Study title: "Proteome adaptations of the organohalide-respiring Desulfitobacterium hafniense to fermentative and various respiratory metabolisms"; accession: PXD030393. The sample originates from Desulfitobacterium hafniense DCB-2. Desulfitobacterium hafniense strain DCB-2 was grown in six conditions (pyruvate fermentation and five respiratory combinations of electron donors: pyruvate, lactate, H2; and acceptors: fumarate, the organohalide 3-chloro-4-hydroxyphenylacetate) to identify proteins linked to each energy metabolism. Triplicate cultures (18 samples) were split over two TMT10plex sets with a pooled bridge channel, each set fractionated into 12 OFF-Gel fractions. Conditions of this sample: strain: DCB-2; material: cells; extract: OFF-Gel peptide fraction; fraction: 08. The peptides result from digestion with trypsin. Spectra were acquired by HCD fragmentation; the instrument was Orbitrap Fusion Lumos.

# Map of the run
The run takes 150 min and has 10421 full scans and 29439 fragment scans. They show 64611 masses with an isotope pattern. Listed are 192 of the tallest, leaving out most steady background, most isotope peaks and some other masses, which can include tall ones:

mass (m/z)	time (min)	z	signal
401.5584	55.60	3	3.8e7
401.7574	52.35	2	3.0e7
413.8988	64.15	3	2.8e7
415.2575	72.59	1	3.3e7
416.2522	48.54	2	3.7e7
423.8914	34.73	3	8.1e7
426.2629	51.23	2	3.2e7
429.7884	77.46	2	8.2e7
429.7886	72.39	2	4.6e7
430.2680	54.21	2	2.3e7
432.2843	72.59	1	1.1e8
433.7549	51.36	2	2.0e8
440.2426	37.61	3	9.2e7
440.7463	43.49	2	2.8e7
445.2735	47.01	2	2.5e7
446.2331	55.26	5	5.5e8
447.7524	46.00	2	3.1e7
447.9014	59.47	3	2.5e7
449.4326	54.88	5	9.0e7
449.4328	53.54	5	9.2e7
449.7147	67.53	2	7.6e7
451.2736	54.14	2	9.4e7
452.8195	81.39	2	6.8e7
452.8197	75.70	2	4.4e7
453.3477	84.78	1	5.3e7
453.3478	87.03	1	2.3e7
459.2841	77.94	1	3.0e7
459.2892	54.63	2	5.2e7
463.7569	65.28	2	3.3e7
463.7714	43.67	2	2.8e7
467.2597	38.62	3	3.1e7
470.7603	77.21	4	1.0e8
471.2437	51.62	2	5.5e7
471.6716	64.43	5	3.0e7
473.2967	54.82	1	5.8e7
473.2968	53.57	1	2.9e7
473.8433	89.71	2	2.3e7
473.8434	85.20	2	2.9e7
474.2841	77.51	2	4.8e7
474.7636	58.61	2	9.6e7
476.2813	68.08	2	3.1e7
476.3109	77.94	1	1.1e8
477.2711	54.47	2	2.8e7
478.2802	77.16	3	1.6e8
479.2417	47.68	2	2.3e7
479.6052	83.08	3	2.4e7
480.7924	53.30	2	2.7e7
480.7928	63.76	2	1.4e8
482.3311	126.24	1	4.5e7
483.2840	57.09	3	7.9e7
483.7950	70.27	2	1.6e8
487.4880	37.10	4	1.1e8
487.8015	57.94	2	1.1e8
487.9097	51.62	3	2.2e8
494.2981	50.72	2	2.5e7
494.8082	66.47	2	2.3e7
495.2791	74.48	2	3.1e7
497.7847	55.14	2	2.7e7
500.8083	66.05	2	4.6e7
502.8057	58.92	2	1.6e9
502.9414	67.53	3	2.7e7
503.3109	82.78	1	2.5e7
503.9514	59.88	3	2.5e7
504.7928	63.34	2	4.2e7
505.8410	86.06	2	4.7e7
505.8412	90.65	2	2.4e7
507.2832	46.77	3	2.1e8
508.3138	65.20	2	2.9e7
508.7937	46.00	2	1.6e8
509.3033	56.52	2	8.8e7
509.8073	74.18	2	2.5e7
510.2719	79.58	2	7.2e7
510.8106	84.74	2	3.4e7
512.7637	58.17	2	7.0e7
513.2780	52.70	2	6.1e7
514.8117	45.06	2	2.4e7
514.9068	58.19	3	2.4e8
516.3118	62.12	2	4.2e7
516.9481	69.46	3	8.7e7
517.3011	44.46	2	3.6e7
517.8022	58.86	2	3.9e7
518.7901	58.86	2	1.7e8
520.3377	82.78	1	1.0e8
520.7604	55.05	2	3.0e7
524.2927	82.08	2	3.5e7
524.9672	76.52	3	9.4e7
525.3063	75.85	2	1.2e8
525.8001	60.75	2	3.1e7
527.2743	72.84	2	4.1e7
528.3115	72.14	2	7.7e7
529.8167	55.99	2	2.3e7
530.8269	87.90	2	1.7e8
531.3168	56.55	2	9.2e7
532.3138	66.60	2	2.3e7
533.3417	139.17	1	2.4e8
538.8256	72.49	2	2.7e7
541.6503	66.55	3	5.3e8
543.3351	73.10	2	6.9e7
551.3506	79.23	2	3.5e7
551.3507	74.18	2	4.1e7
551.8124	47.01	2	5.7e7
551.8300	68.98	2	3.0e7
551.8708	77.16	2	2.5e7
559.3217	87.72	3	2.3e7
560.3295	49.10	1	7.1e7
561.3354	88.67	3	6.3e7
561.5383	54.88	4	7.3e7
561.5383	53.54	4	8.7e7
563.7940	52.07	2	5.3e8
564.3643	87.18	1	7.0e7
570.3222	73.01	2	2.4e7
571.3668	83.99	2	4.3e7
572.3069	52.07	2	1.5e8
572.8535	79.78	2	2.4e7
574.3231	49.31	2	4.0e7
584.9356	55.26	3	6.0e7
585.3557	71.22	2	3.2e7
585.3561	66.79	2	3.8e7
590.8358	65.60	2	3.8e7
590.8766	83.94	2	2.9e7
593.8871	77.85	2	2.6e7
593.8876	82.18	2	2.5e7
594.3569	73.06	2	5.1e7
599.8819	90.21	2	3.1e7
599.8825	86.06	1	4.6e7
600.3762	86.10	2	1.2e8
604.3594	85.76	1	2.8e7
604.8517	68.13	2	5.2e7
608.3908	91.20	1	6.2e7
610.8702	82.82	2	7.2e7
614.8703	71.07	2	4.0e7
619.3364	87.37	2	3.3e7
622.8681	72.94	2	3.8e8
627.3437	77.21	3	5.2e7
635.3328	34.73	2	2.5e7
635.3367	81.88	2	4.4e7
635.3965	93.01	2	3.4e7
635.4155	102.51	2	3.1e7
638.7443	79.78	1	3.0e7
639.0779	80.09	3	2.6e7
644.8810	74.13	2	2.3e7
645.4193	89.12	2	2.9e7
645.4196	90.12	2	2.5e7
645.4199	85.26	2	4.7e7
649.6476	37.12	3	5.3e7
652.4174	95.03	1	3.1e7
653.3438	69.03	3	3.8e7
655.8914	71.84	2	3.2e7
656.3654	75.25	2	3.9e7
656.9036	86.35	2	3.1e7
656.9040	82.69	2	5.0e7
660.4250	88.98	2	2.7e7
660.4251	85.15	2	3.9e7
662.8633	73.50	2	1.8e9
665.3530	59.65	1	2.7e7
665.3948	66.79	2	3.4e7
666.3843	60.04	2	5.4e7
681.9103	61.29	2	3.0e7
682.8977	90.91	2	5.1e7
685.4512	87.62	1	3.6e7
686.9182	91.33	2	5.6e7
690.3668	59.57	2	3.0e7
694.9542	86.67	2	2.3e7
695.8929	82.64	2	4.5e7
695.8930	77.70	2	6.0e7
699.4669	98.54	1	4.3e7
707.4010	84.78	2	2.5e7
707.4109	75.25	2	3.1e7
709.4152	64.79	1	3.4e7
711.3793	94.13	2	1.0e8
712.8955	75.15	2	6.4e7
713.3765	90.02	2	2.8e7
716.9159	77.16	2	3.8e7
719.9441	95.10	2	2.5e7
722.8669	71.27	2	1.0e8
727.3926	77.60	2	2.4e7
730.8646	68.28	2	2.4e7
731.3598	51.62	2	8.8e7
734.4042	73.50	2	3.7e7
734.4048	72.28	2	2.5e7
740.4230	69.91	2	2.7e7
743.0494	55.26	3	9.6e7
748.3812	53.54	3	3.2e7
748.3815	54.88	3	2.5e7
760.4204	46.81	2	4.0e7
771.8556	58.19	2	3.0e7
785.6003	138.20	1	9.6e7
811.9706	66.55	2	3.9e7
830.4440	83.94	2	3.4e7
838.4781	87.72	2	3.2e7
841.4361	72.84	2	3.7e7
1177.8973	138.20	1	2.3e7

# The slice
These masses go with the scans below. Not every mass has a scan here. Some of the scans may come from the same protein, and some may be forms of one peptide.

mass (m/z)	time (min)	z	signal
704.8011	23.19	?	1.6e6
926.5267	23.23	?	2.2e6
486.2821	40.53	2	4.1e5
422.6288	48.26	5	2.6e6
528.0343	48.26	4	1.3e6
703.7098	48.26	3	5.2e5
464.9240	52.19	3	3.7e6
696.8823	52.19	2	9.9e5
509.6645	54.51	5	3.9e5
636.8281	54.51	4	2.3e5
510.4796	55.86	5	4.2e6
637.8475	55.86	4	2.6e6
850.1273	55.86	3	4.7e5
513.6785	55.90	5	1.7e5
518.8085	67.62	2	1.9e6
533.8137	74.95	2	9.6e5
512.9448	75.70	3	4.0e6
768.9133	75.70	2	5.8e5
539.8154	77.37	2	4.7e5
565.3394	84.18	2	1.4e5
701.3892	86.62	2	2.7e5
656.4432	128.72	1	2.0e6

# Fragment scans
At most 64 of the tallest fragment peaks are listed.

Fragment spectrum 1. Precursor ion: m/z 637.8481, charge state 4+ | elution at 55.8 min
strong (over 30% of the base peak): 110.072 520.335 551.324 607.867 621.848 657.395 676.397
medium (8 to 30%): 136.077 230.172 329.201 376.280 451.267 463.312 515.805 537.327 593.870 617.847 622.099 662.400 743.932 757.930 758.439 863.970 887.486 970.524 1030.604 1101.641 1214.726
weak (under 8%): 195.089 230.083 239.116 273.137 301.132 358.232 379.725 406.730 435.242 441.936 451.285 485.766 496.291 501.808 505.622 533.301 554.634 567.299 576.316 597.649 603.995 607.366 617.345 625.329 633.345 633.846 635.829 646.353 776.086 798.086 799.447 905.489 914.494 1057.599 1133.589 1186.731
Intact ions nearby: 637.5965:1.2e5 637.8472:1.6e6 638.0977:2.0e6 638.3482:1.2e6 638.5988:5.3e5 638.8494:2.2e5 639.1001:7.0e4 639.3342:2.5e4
Annotation: 376.280 -> y1 +K(tmt), 463.312 -> y2 +S, 520.335 -> y3 +G, 657.395 -> y4 +H, 329.201 -> y4++, 758.439 -> y5 +T, 379.725 -> y5++, 887.486 -> y6 +E, 358.232 -> b1 +(tmt)-Q, 451.285 -> b4++ +K(tmt)GE, 1030.604 -> b5 +E, 515.805 -> b5++, 1101.641 -> b6 +A, 551.324 -> b6++, 1214.726 -> b7 +L, 607.867 -> b7++, 676.397 -> b8++ +H, 451.267 -> b8+++, 757.930 -> b9++ +Y, 505.622 -> b9+++, 554.634 -> b10+++ +M(ox), 597.649 -> b11+++ +E, 435.242 -> y6-H2O++, 970.524 -> y7-CH4SO, 1133.589 -> y8-CH4SO, 1186.731 -> a7, 621.848 -> parent-CH4SO++++, 633.345 -> parent-H2O++++, 195.089 -> internal HG, 239.116 -> internal TH, 273.137 -> internal HY-CO, 301.132 -> internal HY, 110.072 -> Imm-H, 136.077 -> Imm-Y, 230.172 -> intact tag, 622.099 -> parent-CH4SO++++ M+1
Candidates:
#1 (tmt)-QK(tmt)GEEALHYM(ox)ETHGSK(tmt) [99%]
Source protein: CoA-substrate-specific enzyme activase (Dhaf_2933, B8FYN3)

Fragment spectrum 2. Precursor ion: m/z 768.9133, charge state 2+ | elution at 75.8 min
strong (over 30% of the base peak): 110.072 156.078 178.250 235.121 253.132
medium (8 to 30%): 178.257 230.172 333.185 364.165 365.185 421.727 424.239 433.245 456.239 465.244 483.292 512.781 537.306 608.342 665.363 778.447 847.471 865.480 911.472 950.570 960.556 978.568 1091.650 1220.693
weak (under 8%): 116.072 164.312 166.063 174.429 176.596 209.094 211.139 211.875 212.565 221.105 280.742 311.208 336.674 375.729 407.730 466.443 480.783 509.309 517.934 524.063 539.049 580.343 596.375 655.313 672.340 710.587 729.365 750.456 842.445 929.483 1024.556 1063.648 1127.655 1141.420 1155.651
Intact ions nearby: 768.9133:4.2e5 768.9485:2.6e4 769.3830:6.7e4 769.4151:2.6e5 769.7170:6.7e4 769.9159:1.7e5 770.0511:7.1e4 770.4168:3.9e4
Annotation: 156.078 -> y1 +H, 253.132 -> y2 +P, 608.342 -> y5 +LLE, 865.480 -> y8 +GLS, 433.245 -> y8++, 672.340 -> b4, 729.365 -> b5 +G, 842.445 -> b6 +L, 421.727 -> b6++, 929.483 -> b7 +S, 465.244 -> b7++, 1155.651 -> b9 +LL, 235.121 -> y2-H2O, 364.165 -> y3-H2O, 847.471 -> y8-H2O, 424.239 -> y8-H2O++, 537.306 -> b3-CH4SO, 665.363 -> b5-CH4SO, 778.447 -> b6-CH4SO, 911.472 -> b7-H2O, 456.239 -> b7-H2O++, 978.568 -> b8-CH4SO, 1024.556 -> b8-H2O, 512.781 -> b8-H2O++, 1091.650 -> b9-CH4SO, 1220.693 -> b10-CH4SO, 1127.655 -> a9, 110.072 -> Imm-H, 230.172 -> intact tag
Candidates:
#1 (tmt)-SM(ox)HAGLSLLEPH [85%]
#2 (tmt)-SMH(ox)AGLSLLEPH [10%]
The doubt is over which residue is modified.
Source protein: Cobalamin B12-binding domain protein (Dhaf_4321, B8FUQ6)

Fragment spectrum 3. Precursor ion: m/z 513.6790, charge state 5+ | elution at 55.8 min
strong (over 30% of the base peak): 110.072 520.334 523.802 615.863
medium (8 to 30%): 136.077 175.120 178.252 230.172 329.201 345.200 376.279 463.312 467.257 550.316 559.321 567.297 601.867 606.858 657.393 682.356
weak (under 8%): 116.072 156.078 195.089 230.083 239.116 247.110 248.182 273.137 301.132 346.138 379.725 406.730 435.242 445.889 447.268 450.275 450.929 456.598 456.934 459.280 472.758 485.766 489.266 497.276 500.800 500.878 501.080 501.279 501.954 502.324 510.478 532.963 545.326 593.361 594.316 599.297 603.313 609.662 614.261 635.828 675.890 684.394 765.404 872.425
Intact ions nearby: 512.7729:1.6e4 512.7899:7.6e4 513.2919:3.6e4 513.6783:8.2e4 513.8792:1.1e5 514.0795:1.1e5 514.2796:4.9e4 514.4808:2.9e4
Annotation: nothing assigned
Candidates: no reliable match

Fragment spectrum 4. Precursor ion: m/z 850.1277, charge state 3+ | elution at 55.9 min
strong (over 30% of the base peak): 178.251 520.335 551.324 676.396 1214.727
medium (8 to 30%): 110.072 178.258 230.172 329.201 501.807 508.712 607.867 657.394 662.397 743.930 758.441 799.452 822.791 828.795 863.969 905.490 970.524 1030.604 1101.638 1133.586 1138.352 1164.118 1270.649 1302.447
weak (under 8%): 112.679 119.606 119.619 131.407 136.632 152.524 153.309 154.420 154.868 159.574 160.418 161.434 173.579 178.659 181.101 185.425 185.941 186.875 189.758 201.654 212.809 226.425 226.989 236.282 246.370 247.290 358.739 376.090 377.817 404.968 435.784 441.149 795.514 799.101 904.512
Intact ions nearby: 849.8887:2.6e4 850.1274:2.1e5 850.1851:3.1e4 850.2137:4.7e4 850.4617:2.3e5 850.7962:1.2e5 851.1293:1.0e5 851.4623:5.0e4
Same neutral mass as scan 1, at another charge and at about the same time. The peaks in common include scan 1's b6++, b7, b7++, b8++, y3, y4, y4++ and y5.
Annotation: 520.335 -> y3 +GSK(tmt), 657.394 -> y4 +H, 329.201 -> y4++, 758.441 -> y5 +T, 1030.604 -> b5, 1101.638 -> b6 +A, 551.324 -> b6++, 1214.727 -> b7 +L, 607.867 -> b7++, 676.396 -> b8++ +H, 970.524 -> y7-CH4SO, 1133.586 -> y8-CH4SO, 1270.649 -> y9-CH4SO, 828.795 -> parent-CH4SO+++, 110.072 -> Imm-H, 230.172 -> intact tag
Candidates:
#1 (tmt)-QK(tmt)GEEALHYM(ox)ETHGSK(tmt) [90%]
Source protein: CoA-substrate-specific enzyme activase (Dhaf_2933, B8FYN3)

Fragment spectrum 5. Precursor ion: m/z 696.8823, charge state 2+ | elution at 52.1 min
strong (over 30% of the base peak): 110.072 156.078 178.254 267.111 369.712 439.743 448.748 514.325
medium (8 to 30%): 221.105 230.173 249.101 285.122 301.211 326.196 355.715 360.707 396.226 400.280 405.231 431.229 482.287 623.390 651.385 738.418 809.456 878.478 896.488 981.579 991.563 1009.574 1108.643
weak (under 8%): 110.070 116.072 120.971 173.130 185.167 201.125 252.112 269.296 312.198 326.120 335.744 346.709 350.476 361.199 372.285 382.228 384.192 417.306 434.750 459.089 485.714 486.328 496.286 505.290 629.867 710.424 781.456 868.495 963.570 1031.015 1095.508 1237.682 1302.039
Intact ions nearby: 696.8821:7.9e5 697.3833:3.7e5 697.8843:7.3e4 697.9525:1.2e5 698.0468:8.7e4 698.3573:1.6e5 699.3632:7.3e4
Annotation: 156.078 -> y1 +H, 285.122 -> y2 +E, 384.192 -> y3 +V, 301.211 -> b1 +(tmt)-A, 400.280 -> b2 +V, 514.325 -> b3 +N, 651.385 -> b4 +H, 738.418 -> b5 +S, 369.712 -> b5++, 809.456 -> b6 +A, 405.231 -> b6++, 896.488 -> b7 +S, 448.748 -> b7++, 1009.574 -> b8 +L, 505.290 -> b8++, 1108.643 -> b9 +V, 1237.682 -> b10 +E, 267.111 -> y2-H2O, 360.707 -> b5-H2O++, 361.199 -> b5-NH3++, 396.226 -> b6-H2O++, 878.478 -> b7-H2O, 439.743 -> b7-H2O++, 991.563 -> b8-H2O, 496.286 -> b8-H2O++, 372.285 -> a2, 486.328 -> a3, 623.390 -> a4, 710.424 -> a5, 781.456 -> a6, 868.495 -> a7, 981.579 -> a8, 173.130 -> internal SL-CO, 201.125 -> internal SL, 252.112 -> internal NH, 110.072 -> Imm-H, 230.173 -> intact tag
Candidates:
#1 (tmt)-AVNHSASLVEH [99%]
Source protein: Methyl-accepting chemotaxis sensory transducer with Cache sensor (Dhaf_0079, B8FY43)

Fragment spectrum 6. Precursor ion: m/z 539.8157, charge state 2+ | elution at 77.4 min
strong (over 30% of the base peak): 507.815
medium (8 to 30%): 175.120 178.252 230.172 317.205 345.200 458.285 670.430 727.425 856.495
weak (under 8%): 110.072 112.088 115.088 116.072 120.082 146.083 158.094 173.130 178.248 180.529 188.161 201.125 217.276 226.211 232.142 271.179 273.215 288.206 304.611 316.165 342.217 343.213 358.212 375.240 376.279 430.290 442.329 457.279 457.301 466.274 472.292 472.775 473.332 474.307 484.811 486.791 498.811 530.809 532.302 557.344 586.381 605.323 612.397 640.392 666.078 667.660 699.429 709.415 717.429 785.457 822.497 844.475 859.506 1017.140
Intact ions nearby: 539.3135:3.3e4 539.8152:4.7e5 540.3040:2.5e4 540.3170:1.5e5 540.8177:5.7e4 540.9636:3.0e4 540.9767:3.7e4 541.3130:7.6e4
Annotation: 175.120 -> y1 +R, 288.206 -> y2 +L, 375.240 -> y3 +S, 474.307 -> y4 +V, 345.200 -> b1 +(tmt)-D, 458.285 -> b2 +L, 605.323 -> b3 +M(ox), 158.094 -> y1-NH3, 271.179 -> y2-NH3, 358.212 -> y3-NH3, 457.279 -> y4-NH3, 557.344 -> y5-CH4SO, 670.430 -> y6-CH4SO, 640.392 -> b4-CH4SO, 727.425 -> b5-CH4SO, 317.205 -> a1, 430.290 -> a2, 507.815 -> parent-CH4SO++, 530.809 -> parent-H2O++, 112.088 -> Imm-R-NH3, 230.172 -> intact tag
Candidates:
#1 (tmt)-DLM(ox)VSLR [90%]
Source protein: UvrABC system protein B (uvrB, B8FYX8)

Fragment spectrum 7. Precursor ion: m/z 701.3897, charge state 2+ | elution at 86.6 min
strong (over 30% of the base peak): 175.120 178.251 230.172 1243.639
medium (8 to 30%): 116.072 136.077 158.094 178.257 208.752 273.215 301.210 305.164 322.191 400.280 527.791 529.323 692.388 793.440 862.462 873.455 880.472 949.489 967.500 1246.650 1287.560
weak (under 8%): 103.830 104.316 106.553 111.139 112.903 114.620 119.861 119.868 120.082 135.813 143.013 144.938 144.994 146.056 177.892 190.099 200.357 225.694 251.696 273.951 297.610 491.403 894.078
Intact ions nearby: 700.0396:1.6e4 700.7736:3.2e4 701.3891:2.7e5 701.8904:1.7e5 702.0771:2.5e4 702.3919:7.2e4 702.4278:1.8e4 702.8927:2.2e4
Annotation: 175.120 -> y1 +R, 322.191 -> y2 +F, 873.455 -> y7, 301.210 -> b1 +(tmt)-A, 400.280 -> b2 +V, 529.323 -> b3 +E, 692.388 -> b4 +Y, 793.440 -> b5 +T, 880.472 -> b6 +S, 967.500 -> b7 +S, 158.094 -> y1-NH3, 305.164 -> y2-NH3, 862.462 -> b6-H2O, 949.489 -> b7-H2O, 273.215 -> a1, 120.082 -> Imm-F, 136.077 -> Imm-Y, 230.172 -> intact tag
Candidates:
#1 (tmt)-AVEYTSSIFR [99%]
Source protein: Transcriptional regulator, TetR family (Dhaf_1939, B8FR64)

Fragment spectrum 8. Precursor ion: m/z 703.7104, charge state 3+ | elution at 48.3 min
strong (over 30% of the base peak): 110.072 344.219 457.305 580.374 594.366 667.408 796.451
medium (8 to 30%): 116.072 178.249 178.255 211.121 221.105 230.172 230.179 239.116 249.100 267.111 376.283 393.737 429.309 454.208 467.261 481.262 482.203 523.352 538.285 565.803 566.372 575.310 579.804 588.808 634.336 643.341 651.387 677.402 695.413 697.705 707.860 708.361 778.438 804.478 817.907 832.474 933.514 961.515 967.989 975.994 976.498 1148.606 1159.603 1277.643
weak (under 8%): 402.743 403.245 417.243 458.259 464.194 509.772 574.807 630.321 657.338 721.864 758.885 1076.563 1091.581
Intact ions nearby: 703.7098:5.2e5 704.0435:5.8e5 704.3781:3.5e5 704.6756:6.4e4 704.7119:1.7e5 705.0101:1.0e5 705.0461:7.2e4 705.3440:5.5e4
Annotation: 376.283 -> y1 +K(tmt), 523.352 -> y2 +F, 580.374 -> y3 +G, 667.408 -> y4 +S, 796.451 -> y5 +E, 933.514 -> y6 +H, 467.261 -> y6++, 1091.581 -> y8 +GT, 1148.606 -> y9 +G, 574.807 -> y9++, 1277.643 -> y10 +E, 707.860 -> y11++ +H, 344.219 -> b1 +(tmt)-N, 457.305 -> b2 +I, 594.366 -> b3 +H, 695.413 -> b4 +T, 832.474 -> b5 +H, 961.515 -> b6 +E, 481.262 -> b6++, 509.772 -> b7++ +G, 538.285 -> b8++ +G, 588.808 -> b9++ +T, 657.338 -> b10++ +H, 721.864 -> b11++ +E, 778.438 -> y5-H2O, 458.259 -> y6-H2O++, 565.803 -> y9-H2O++, 630.321 -> y10-H2O++, 817.907 -> y13-H2O++, 677.402 -> b4-H2O, 579.804 -> b9-H2O++, 429.309 -> a2, 566.372 -> a3, 804.478 -> a5, 697.705 -> parent-H2O+++, 211.121 -> internal HT-CO, 221.105 -> internal HT-H2O, 239.116 -> internal HT, 249.100 -> internal HE-H2O, 267.111 -> internal HE, 110.072 -> Imm-H, 230.172 -> intact tag, 708.361 -> y11++ M+1
Candidates:
#1 (tmt)-NIHTHEGGTHESGFK(tmt) [99%]
Source protein: DNA gyrase subunit B (gyrB, B8FXX0)

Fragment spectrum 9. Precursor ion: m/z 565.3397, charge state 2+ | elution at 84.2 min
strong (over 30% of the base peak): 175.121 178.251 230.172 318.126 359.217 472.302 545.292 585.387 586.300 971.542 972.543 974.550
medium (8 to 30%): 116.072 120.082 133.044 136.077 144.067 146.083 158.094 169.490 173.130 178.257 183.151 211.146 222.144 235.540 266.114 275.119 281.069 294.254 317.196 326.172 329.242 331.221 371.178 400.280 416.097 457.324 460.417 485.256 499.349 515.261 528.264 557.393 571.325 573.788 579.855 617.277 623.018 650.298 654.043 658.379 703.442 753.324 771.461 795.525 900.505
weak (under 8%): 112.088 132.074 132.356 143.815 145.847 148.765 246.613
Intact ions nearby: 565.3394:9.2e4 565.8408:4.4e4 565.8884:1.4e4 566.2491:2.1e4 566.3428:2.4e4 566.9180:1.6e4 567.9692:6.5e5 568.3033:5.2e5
Annotation: 175.121 -> y1 +R, 545.292 -> y4 +PIC(cam), 658.379 -> y5 +I, 771.461 -> y6 +L, 359.217 -> b1 +(tmt)-E, 472.302 -> b2 +L, 585.387 -> b3 +I, 795.525 -> b5 +PI, 158.094 -> y1-NH3, 318.126 -> y2-NH3, 528.264 -> y4-NH3, 331.221 -> a1, 557.393 -> a3, 371.178 -> internal PIC(cam), 112.088 -> Imm-R-NH3, 133.044 -> Imm-C(cam), 230.172 -> intact tag
Candidates:
#1 (tmt)-ELIPIC(cam)R [70%]
Source protein: ABC-type phosphate transport system periplasmic component-like protein (Dhaf_0121, B8FZA7), if the peptide is right

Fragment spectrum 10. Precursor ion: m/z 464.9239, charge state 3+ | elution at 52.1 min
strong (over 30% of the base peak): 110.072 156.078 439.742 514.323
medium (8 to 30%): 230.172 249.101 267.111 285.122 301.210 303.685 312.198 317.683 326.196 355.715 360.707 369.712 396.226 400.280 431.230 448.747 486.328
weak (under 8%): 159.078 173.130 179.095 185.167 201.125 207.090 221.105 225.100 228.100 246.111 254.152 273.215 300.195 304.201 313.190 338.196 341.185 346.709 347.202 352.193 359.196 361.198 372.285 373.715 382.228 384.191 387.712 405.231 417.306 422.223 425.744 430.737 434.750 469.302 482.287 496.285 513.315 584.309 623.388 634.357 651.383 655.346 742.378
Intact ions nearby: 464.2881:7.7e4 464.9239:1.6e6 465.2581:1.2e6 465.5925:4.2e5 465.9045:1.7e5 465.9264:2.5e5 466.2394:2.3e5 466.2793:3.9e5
The same neutral mass as scan 5, at another charge and at about the same time. Recurring here: scan 5's b3, b4, b5++, b6++, b7++, y1, y2 and y3.
Annotation: 156.078 -> y1 +H, 285.122 -> y2 +E, 384.191 -> y3 +V, 584.309 -> y5 +SL, 655.346 -> y6 +A, 742.378 -> y7 +S, 301.210 -> b1 +(tmt)-A, 400.280 -> b2 +V, 514.323 -> b3 +N, 651.383 -> b4 +H, 326.196 -> b4++, 369.712 -> b5++ +S, 405.231 -> b6++ +A, 448.747 -> b7++ +S, 267.111 -> y2-H2O, 634.357 -> b4-NH3, 317.683 -> b4-NH3++, 360.707 -> b5-H2O++, 361.198 -> b5-NH3++, 396.226 -> b6-H2O++, 439.742 -> b7-H2O++, 496.285 -> b8-H2O++, 273.215 -> a1, 372.285 -> a2, 486.328 -> a3, 623.388 -> a4, 159.078 -> internal SA, 173.130 -> internal SL-CO, 201.125 -> internal SL, 207.090 -> internal HS-H2O, 225.100 -> internal HS, 228.100 -> internal SAS-H2O, 246.111 -> internal SAS, 300.195 -> internal SLV, 359.196 -> internal SASL, 110.072 -> Imm-H, 230.172 -> intact tag
Candidates:
#1 (tmt)-AVNHSASLVEH [99%]
Source protein: Methyl-accepting chemotaxis sensory transducer with Cache sensor (Dhaf_0079, B8FY43)

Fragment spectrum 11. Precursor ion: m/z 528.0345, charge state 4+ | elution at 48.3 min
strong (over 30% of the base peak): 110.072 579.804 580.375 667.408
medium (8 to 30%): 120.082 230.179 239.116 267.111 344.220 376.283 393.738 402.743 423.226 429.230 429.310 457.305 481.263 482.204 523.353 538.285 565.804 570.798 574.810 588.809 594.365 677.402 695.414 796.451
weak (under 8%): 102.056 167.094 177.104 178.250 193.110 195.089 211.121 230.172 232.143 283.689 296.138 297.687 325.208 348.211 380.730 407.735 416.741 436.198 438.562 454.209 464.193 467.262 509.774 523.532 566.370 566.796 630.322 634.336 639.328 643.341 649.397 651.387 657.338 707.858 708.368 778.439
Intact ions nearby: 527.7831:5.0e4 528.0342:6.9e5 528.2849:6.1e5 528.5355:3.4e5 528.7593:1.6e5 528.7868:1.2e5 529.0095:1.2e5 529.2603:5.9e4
The same neutral mass as scan 8, at another charge and at about the same time. Shared peaks include that scan's y1, y2, y3, y4, y5, y6++, y9++ and y11++.
Annotation: 376.283 -> y1 +K(tmt), 523.353 -> y2 +F, 580.375 -> y3 +G, 667.408 -> y4 +S, 796.451 -> y5 +E, 467.262 -> y6++ +H, 574.810 -> y9++ +GGT, 639.328 -> y10++ +E, 707.858 -> y11++ +H, 344.220 -> b1 +(tmt)-N, 457.305 -> b2 +I, 594.365 -> b3 +H, 297.687 -> b3++, 695.414 -> b4 +T, 348.211 -> b4++, 416.741 -> b5++ +H, 481.263 -> b6++ +E, 509.774 -> b7++ +G, 538.285 -> b8++ +G, 588.809 -> b9++ +T, 657.338 -> b10++ +H, 438.562 -> b10+++, 649.397 -> y4-H2O, 778.439 -> y5-H2O, 565.804 -> y9-H2O++, 630.322 -> y10-H2O++, 677.402 -> b4-H2O, 407.735 -> b5-H2O++, 579.804 -> b9-H2O++, 429.310 -> a2, 566.370 -> a3, 523.532 -> parent-H2O++++, 211.121 -> internal HT-CO, 239.116 -> internal HT, 267.111 -> internal HE, 296.138 -> internal GTH, 102.056 -> Imm-E, 110.072 -> Imm-H, 120.082 -> Imm-F, 230.172 -> intact tag
Candidates:
#1 (tmt)-NIHTHEGGTHESGFK(tmt) [99%]
Source protein: DNA gyrase subunit B (gyrB, B8FXX0)

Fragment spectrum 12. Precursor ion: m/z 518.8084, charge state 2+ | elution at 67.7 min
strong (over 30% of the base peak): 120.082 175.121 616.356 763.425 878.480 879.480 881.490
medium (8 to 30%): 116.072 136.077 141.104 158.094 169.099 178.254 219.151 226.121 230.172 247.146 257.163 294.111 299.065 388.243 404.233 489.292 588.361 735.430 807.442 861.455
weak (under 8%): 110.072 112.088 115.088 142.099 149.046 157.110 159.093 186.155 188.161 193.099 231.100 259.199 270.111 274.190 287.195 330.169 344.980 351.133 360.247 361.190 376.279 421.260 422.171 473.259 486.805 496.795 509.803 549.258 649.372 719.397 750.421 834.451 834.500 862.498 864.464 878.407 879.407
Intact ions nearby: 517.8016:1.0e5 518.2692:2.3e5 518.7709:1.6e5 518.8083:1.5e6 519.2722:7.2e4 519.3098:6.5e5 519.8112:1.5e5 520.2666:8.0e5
Annotation: 175.121 -> y1 +R, 274.190 -> y2 +V, 421.260 -> y3 +F, 649.372 -> y5 +EV, 750.421 -> y6 +T, 287.195 -> b1 +(tmt)-G, 388.243 -> b2 +T, 616.356 -> b4 +EV, 763.425 -> b5 +F, 862.498 -> b6 +V, 157.110 -> y1-H2O, 158.094 -> y1-NH3, 257.163 -> y2-NH3, 404.233 -> y3-NH3, 259.199 -> a1, 360.247 -> a2, 489.292 -> a3, 588.361 -> a4, 735.430 -> a5, 834.500 -> a6, 509.803 -> parent-H2O++, 219.151 -> internal VF-CO, 231.100 -> internal TE, 247.146 -> internal VF, 330.169 -> internal TEV, 112.088 -> Imm-R-NH3, 120.082 -> Imm-F, 230.172 -> intact tag
Candidates:
#1 (tmt)-GTEVFVR [90%]
Source protein: FeoA family protein (Dhaf_3460, B8FQ17)

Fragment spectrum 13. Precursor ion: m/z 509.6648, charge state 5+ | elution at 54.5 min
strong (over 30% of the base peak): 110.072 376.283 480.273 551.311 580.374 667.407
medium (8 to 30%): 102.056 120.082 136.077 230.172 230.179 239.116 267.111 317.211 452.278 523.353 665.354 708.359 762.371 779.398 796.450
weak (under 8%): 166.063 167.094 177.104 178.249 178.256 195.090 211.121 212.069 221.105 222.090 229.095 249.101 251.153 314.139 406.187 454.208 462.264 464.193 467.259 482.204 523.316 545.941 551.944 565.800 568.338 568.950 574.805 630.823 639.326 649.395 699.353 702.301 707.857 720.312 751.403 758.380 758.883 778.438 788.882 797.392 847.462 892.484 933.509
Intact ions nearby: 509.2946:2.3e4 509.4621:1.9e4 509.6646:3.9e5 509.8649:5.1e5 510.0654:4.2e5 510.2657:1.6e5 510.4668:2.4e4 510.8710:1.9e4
Compared with scan 8, this peptide measures about 435.18 Da heavier. The peaks in common include scan 8's y2, y3, y4, y5, y6, y6++, y9++ and y11++. Shifted by that mass: that scan's b1 to 779.398 (b5 here), b2 to 892.484 (b6 here).
Annotation: 376.283 -> y1 +K(tmt), 523.353 -> y2 +F, 580.374 -> y3 +G, 667.407 -> y4 +S, 796.450 -> y5 +E, 933.509 -> y6 +H, 467.259 -> y6++, 574.805 -> y9++ +GGT, 639.326 -> y10++ +E, 707.857 -> y11++ +H, 758.380 -> y12++ +T, 317.211 -> b1 +(tmt)-S, 480.273 -> b2 +Y, 551.311 -> b3 +A, 665.354 -> b4 +N, 779.398 -> b5 +N, 892.484 -> b6 +I, 565.800 -> b8++ +HT, 649.395 -> y4-H2O, 778.438 -> y5-H2O, 630.823 -> y10-NH3++, 699.353 -> y11-NH3++, 462.264 -> b2-H2O, 762.371 -> b5-NH3, 797.392 -> b13-H2O++, 452.278 -> a2, 523.316 -> a3, 751.403 -> a5, 211.121 -> internal HT-CO, 221.105 -> internal HT-H2O, 229.095 -> internal NN, 239.116 -> internal HT, 249.101 -> internal HE-H2O, 251.153 -> internal IH, 267.111 -> internal HE, 102.056 -> Imm-E, 110.072 -> Imm-H, 120.082 -> Imm-F, 136.077 -> Imm-Y, 230.172 -> intact tag, 708.359 -> y11++ M+1, 758.883 -> y12++ M+1
Candidates:
#1 (tmt)-SYANNIHTHEGGTHESGFK(tmt) [99%]
Source protein: DNA gyrase subunit B (gyrB, B8FXX0)

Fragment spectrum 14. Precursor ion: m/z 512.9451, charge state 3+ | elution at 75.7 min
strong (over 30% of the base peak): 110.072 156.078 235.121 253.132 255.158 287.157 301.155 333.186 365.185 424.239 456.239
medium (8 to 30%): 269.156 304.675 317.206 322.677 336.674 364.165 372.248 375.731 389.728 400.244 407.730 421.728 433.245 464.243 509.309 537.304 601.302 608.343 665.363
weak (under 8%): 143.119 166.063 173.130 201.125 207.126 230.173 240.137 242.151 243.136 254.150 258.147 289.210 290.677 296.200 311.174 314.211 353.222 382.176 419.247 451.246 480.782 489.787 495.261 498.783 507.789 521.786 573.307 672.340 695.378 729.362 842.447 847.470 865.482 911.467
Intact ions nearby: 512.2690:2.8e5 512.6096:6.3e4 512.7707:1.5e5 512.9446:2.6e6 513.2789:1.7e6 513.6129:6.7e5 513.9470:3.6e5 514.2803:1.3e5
Same neutral mass as scan 2, at another charge and at about the same time. Shared peaks include that scan's b5, b6, b6++, y1, y2, y5, y8 and y8++.
Annotation: 156.078 -> y1 +H, 253.132 -> y2 +P, 382.176 -> y3 +E, 495.261 -> y4 +L, 608.343 -> y5 +L, 304.675 -> y5++, 695.378 -> y6 +S, 865.482 -> y8 +GL, 433.245 -> y8++, 317.206 -> b1 +(tmt)-S, 464.243 -> b2 +M(ox), 601.302 -> b3 +H, 301.155 -> b3++, 672.340 -> b4 +A, 336.674 -> b4++, 729.362 -> b5 +G, 365.185 -> b5++, 842.447 -> b6 +L, 421.728 -> b6++, 521.786 -> b8++ +SL, 235.121 -> y2-H2O, 364.165 -> y3-H2O, 847.470 -> y8-H2O, 424.239 -> y8-H2O++, 400.244 -> b2-CH4SO, 537.304 -> b3-CH4SO, 665.363 -> b5-CH4SO, 911.467 -> b7-H2O, 456.239 -> b7-H2O++, 289.210 -> a1, 573.307 -> a3, 173.130 -> internal LS-CO, 201.125 -> internal LS, 240.137 -> internal GLS-H2O, 242.151 -> internal AGL, 243.136 -> internal LE, 258.147 -> internal GLS, 296.200 -> internal LSL-H2O, 314.211 -> internal LSL, 110.072 -> Imm-H, 230.173 -> intact tag
Candidates:
#1 (tmt)-SM(ox)HAGLSLLEPH [99%]
Source protein: Cobalamin B12-binding domain protein (Dhaf_4321, B8FUQ6)

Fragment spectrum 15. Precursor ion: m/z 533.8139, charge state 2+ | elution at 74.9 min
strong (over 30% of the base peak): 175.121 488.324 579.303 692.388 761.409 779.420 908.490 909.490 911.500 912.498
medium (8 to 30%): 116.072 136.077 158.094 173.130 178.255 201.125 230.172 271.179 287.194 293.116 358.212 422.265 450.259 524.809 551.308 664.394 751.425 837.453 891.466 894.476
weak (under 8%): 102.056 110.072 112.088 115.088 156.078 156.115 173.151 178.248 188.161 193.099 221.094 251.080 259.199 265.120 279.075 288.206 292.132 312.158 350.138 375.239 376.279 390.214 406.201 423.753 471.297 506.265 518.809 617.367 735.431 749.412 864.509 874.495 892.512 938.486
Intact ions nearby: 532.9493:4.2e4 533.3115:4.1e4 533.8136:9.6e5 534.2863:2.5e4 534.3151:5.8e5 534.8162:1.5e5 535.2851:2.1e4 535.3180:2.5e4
Annotation: 175.121 -> y1 +R, 288.206 -> y2 +I, 375.239 -> y3 +S, 488.324 -> y4 +L, 617.367 -> y5 +E, 287.194 -> b1 +(tmt)-G, 450.259 -> b2 +Y, 579.303 -> b3 +E, 692.388 -> b4 +L, 779.420 -> b5 +S, 892.512 -> b6 +I, 158.094 -> y1-NH3, 271.179 -> y2-NH3, 358.212 -> y3-NH3, 471.297 -> y4-NH3, 761.409 -> b5-H2O, 874.495 -> b6-H2O, 259.199 -> a1, 422.265 -> a2, 551.308 -> a3, 664.394 -> a4, 751.425 -> a5, 864.509 -> a6, 524.809 -> parent-H2O++, 173.130 -> internal LS-CO, 201.125 -> internal LS, 265.120 -> internal YE-CO, 293.116 -> internal YE, 406.201 -> internal YEL, 102.056 -> Imm-E, 112.088 -> Imm-R-NH3, 136.077 -> Imm-Y, 230.172 -> intact tag
Candidates:
#1 (tmt)-GYELSIR [99%]
Source protein: FeoA family protein (Dhaf_3460, B8FQ17)

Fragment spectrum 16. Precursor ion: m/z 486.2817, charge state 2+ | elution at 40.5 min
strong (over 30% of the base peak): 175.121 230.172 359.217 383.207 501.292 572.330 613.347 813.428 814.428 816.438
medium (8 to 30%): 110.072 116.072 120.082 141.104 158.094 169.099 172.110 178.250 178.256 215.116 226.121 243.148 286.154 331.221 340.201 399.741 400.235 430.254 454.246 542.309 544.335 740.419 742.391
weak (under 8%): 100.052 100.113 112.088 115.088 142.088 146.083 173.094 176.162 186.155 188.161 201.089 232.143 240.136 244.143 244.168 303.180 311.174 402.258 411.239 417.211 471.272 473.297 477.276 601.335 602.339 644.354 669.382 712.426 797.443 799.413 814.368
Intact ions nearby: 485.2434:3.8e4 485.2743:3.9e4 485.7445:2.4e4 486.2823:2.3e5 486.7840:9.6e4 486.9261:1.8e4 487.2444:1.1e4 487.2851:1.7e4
Annotation: 175.121 -> y1 +R, 232.143 -> y2 +G, 303.180 -> y3 +A, 400.235 -> y4 +P, 471.272 -> y5 +A, 542.309 -> y6 +A, 613.347 -> y7 +A, 359.217 -> b1 +(tmt)-E, 430.254 -> b2 +A, 501.292 -> b3 +A, 572.330 -> b4 +A, 669.382 -> b5 +P, 740.419 -> b6 +A, 797.443 -> b7 +G, 158.094 -> y1-NH3, 215.116 -> y2-NH3, 286.154 -> y3-NH3, 383.207 -> y4-NH3, 454.246 -> y5-NH3, 331.221 -> a1, 402.258 -> a2, 473.297 -> a3, 544.335 -> a4, 712.426 -> a6, 477.276 -> parent-H2O++, 141.104 -> internal AP-CO, 169.099 -> internal AP, 226.121 -> internal PAG, 240.136 -> internal AAP, 311.174 -> internal AAAP, 112.088 -> Imm-R-NH3, 230.172 -> intact tag
Candidates:
#1 (tmt)-EAAAPAGR [99%]
Source protein: UvrABC system protein B (uvrB, B8FYX8)

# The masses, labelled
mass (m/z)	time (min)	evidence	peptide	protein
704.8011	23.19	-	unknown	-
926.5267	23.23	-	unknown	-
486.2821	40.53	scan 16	(tmt)-EAAAPAGR	uvrB
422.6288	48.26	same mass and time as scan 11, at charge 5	(tmt)-NIHTHEGGTHESGFK(tmt)	gyrB
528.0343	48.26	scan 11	(tmt)-NIHTHEGGTHESGFK(tmt)	gyrB
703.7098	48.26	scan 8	(tmt)-NIHTHEGGTHESGFK(tmt)	gyrB
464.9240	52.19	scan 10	(tmt)-AVNHSASLVEH	Methyl-accepting chemotaxis sensory transducer with Cache sensor (B8FY43)
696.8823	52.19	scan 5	(tmt)-AVNHSASLVEH	Methyl-accepting chemotaxis sensory transducer with Cache sensor (B8FY43)
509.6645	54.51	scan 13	(tmt)-SYANNIHTHEGGTHESGFK(tmt)	gyrB
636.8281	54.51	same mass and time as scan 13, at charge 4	(tmt)-SYANNIHTHEGGTHESGFK(tmt)	gyrB
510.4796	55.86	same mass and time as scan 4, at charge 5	(tmt)-QK(tmt)GEEALHYM(ox)ETHGSK(tmt)	CoA-substrate-specific enzyme activase (B8FYN3)
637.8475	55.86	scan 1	(tmt)-QK(tmt)GEEALHYM(ox)ETHGSK(tmt)	CoA-substrate-specific enzyme activase (B8FYN3)
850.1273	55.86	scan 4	(tmt)-QK(tmt)GEEALHYM(ox)ETHGSK(tmt)	CoA-substrate-specific enzyme activase (B8FYN3)
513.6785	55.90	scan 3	unknown	-
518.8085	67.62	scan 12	(tmt)-GTEVFVR	FeoA family protein (B8FQ17)
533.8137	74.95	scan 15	(tmt)-GYELSIR	FeoA family protein (B8FQ17)
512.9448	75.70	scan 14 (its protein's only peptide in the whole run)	(tmt)-SM(ox)HAGLSLLEPH	Cobalamin B12-binding domain protein (B8FUQ6) (rests on one peptide)
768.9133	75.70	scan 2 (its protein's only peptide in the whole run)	(tmt)-SM(ox)HAGLSLLEPH (site uncertain)	Cobalamin B12-binding domain protein (B8FUQ6) (rests on one peptide)
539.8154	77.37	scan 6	(tmt)-DLM(ox)VSLR	uvrB
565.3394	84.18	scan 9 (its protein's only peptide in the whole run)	(tmt)-ELIPIC(cam)R (uncertain)	ABC-type phosphate transport system periplasmic component-like protein (B8FZA7), if the peptide is right (rests on one peptide)
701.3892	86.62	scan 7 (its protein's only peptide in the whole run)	(tmt)-AVEYTSSIFR	Transcriptional regulator, TetR family (B8FR64) (rests on one peptide)
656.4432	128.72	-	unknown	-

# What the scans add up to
- Scans 6 and 16: 2 peptides of UvrABC system protein B (uvrB, B8FYX8). These scans cover residues 154-160 and 667-674 of its 683 residues.
- Scans 8, 11 and 13: 2 peptides of DNA gyrase subunit B (gyrB, B8FXX0). These scans cover residues 279-297 of its 644 residues.
- Scans 12 and 15: 2 peptides of FeoA family protein (Dhaf_3460, B8FQ17). These scans cover residues 36-42 and 57-63 of its 73 residues.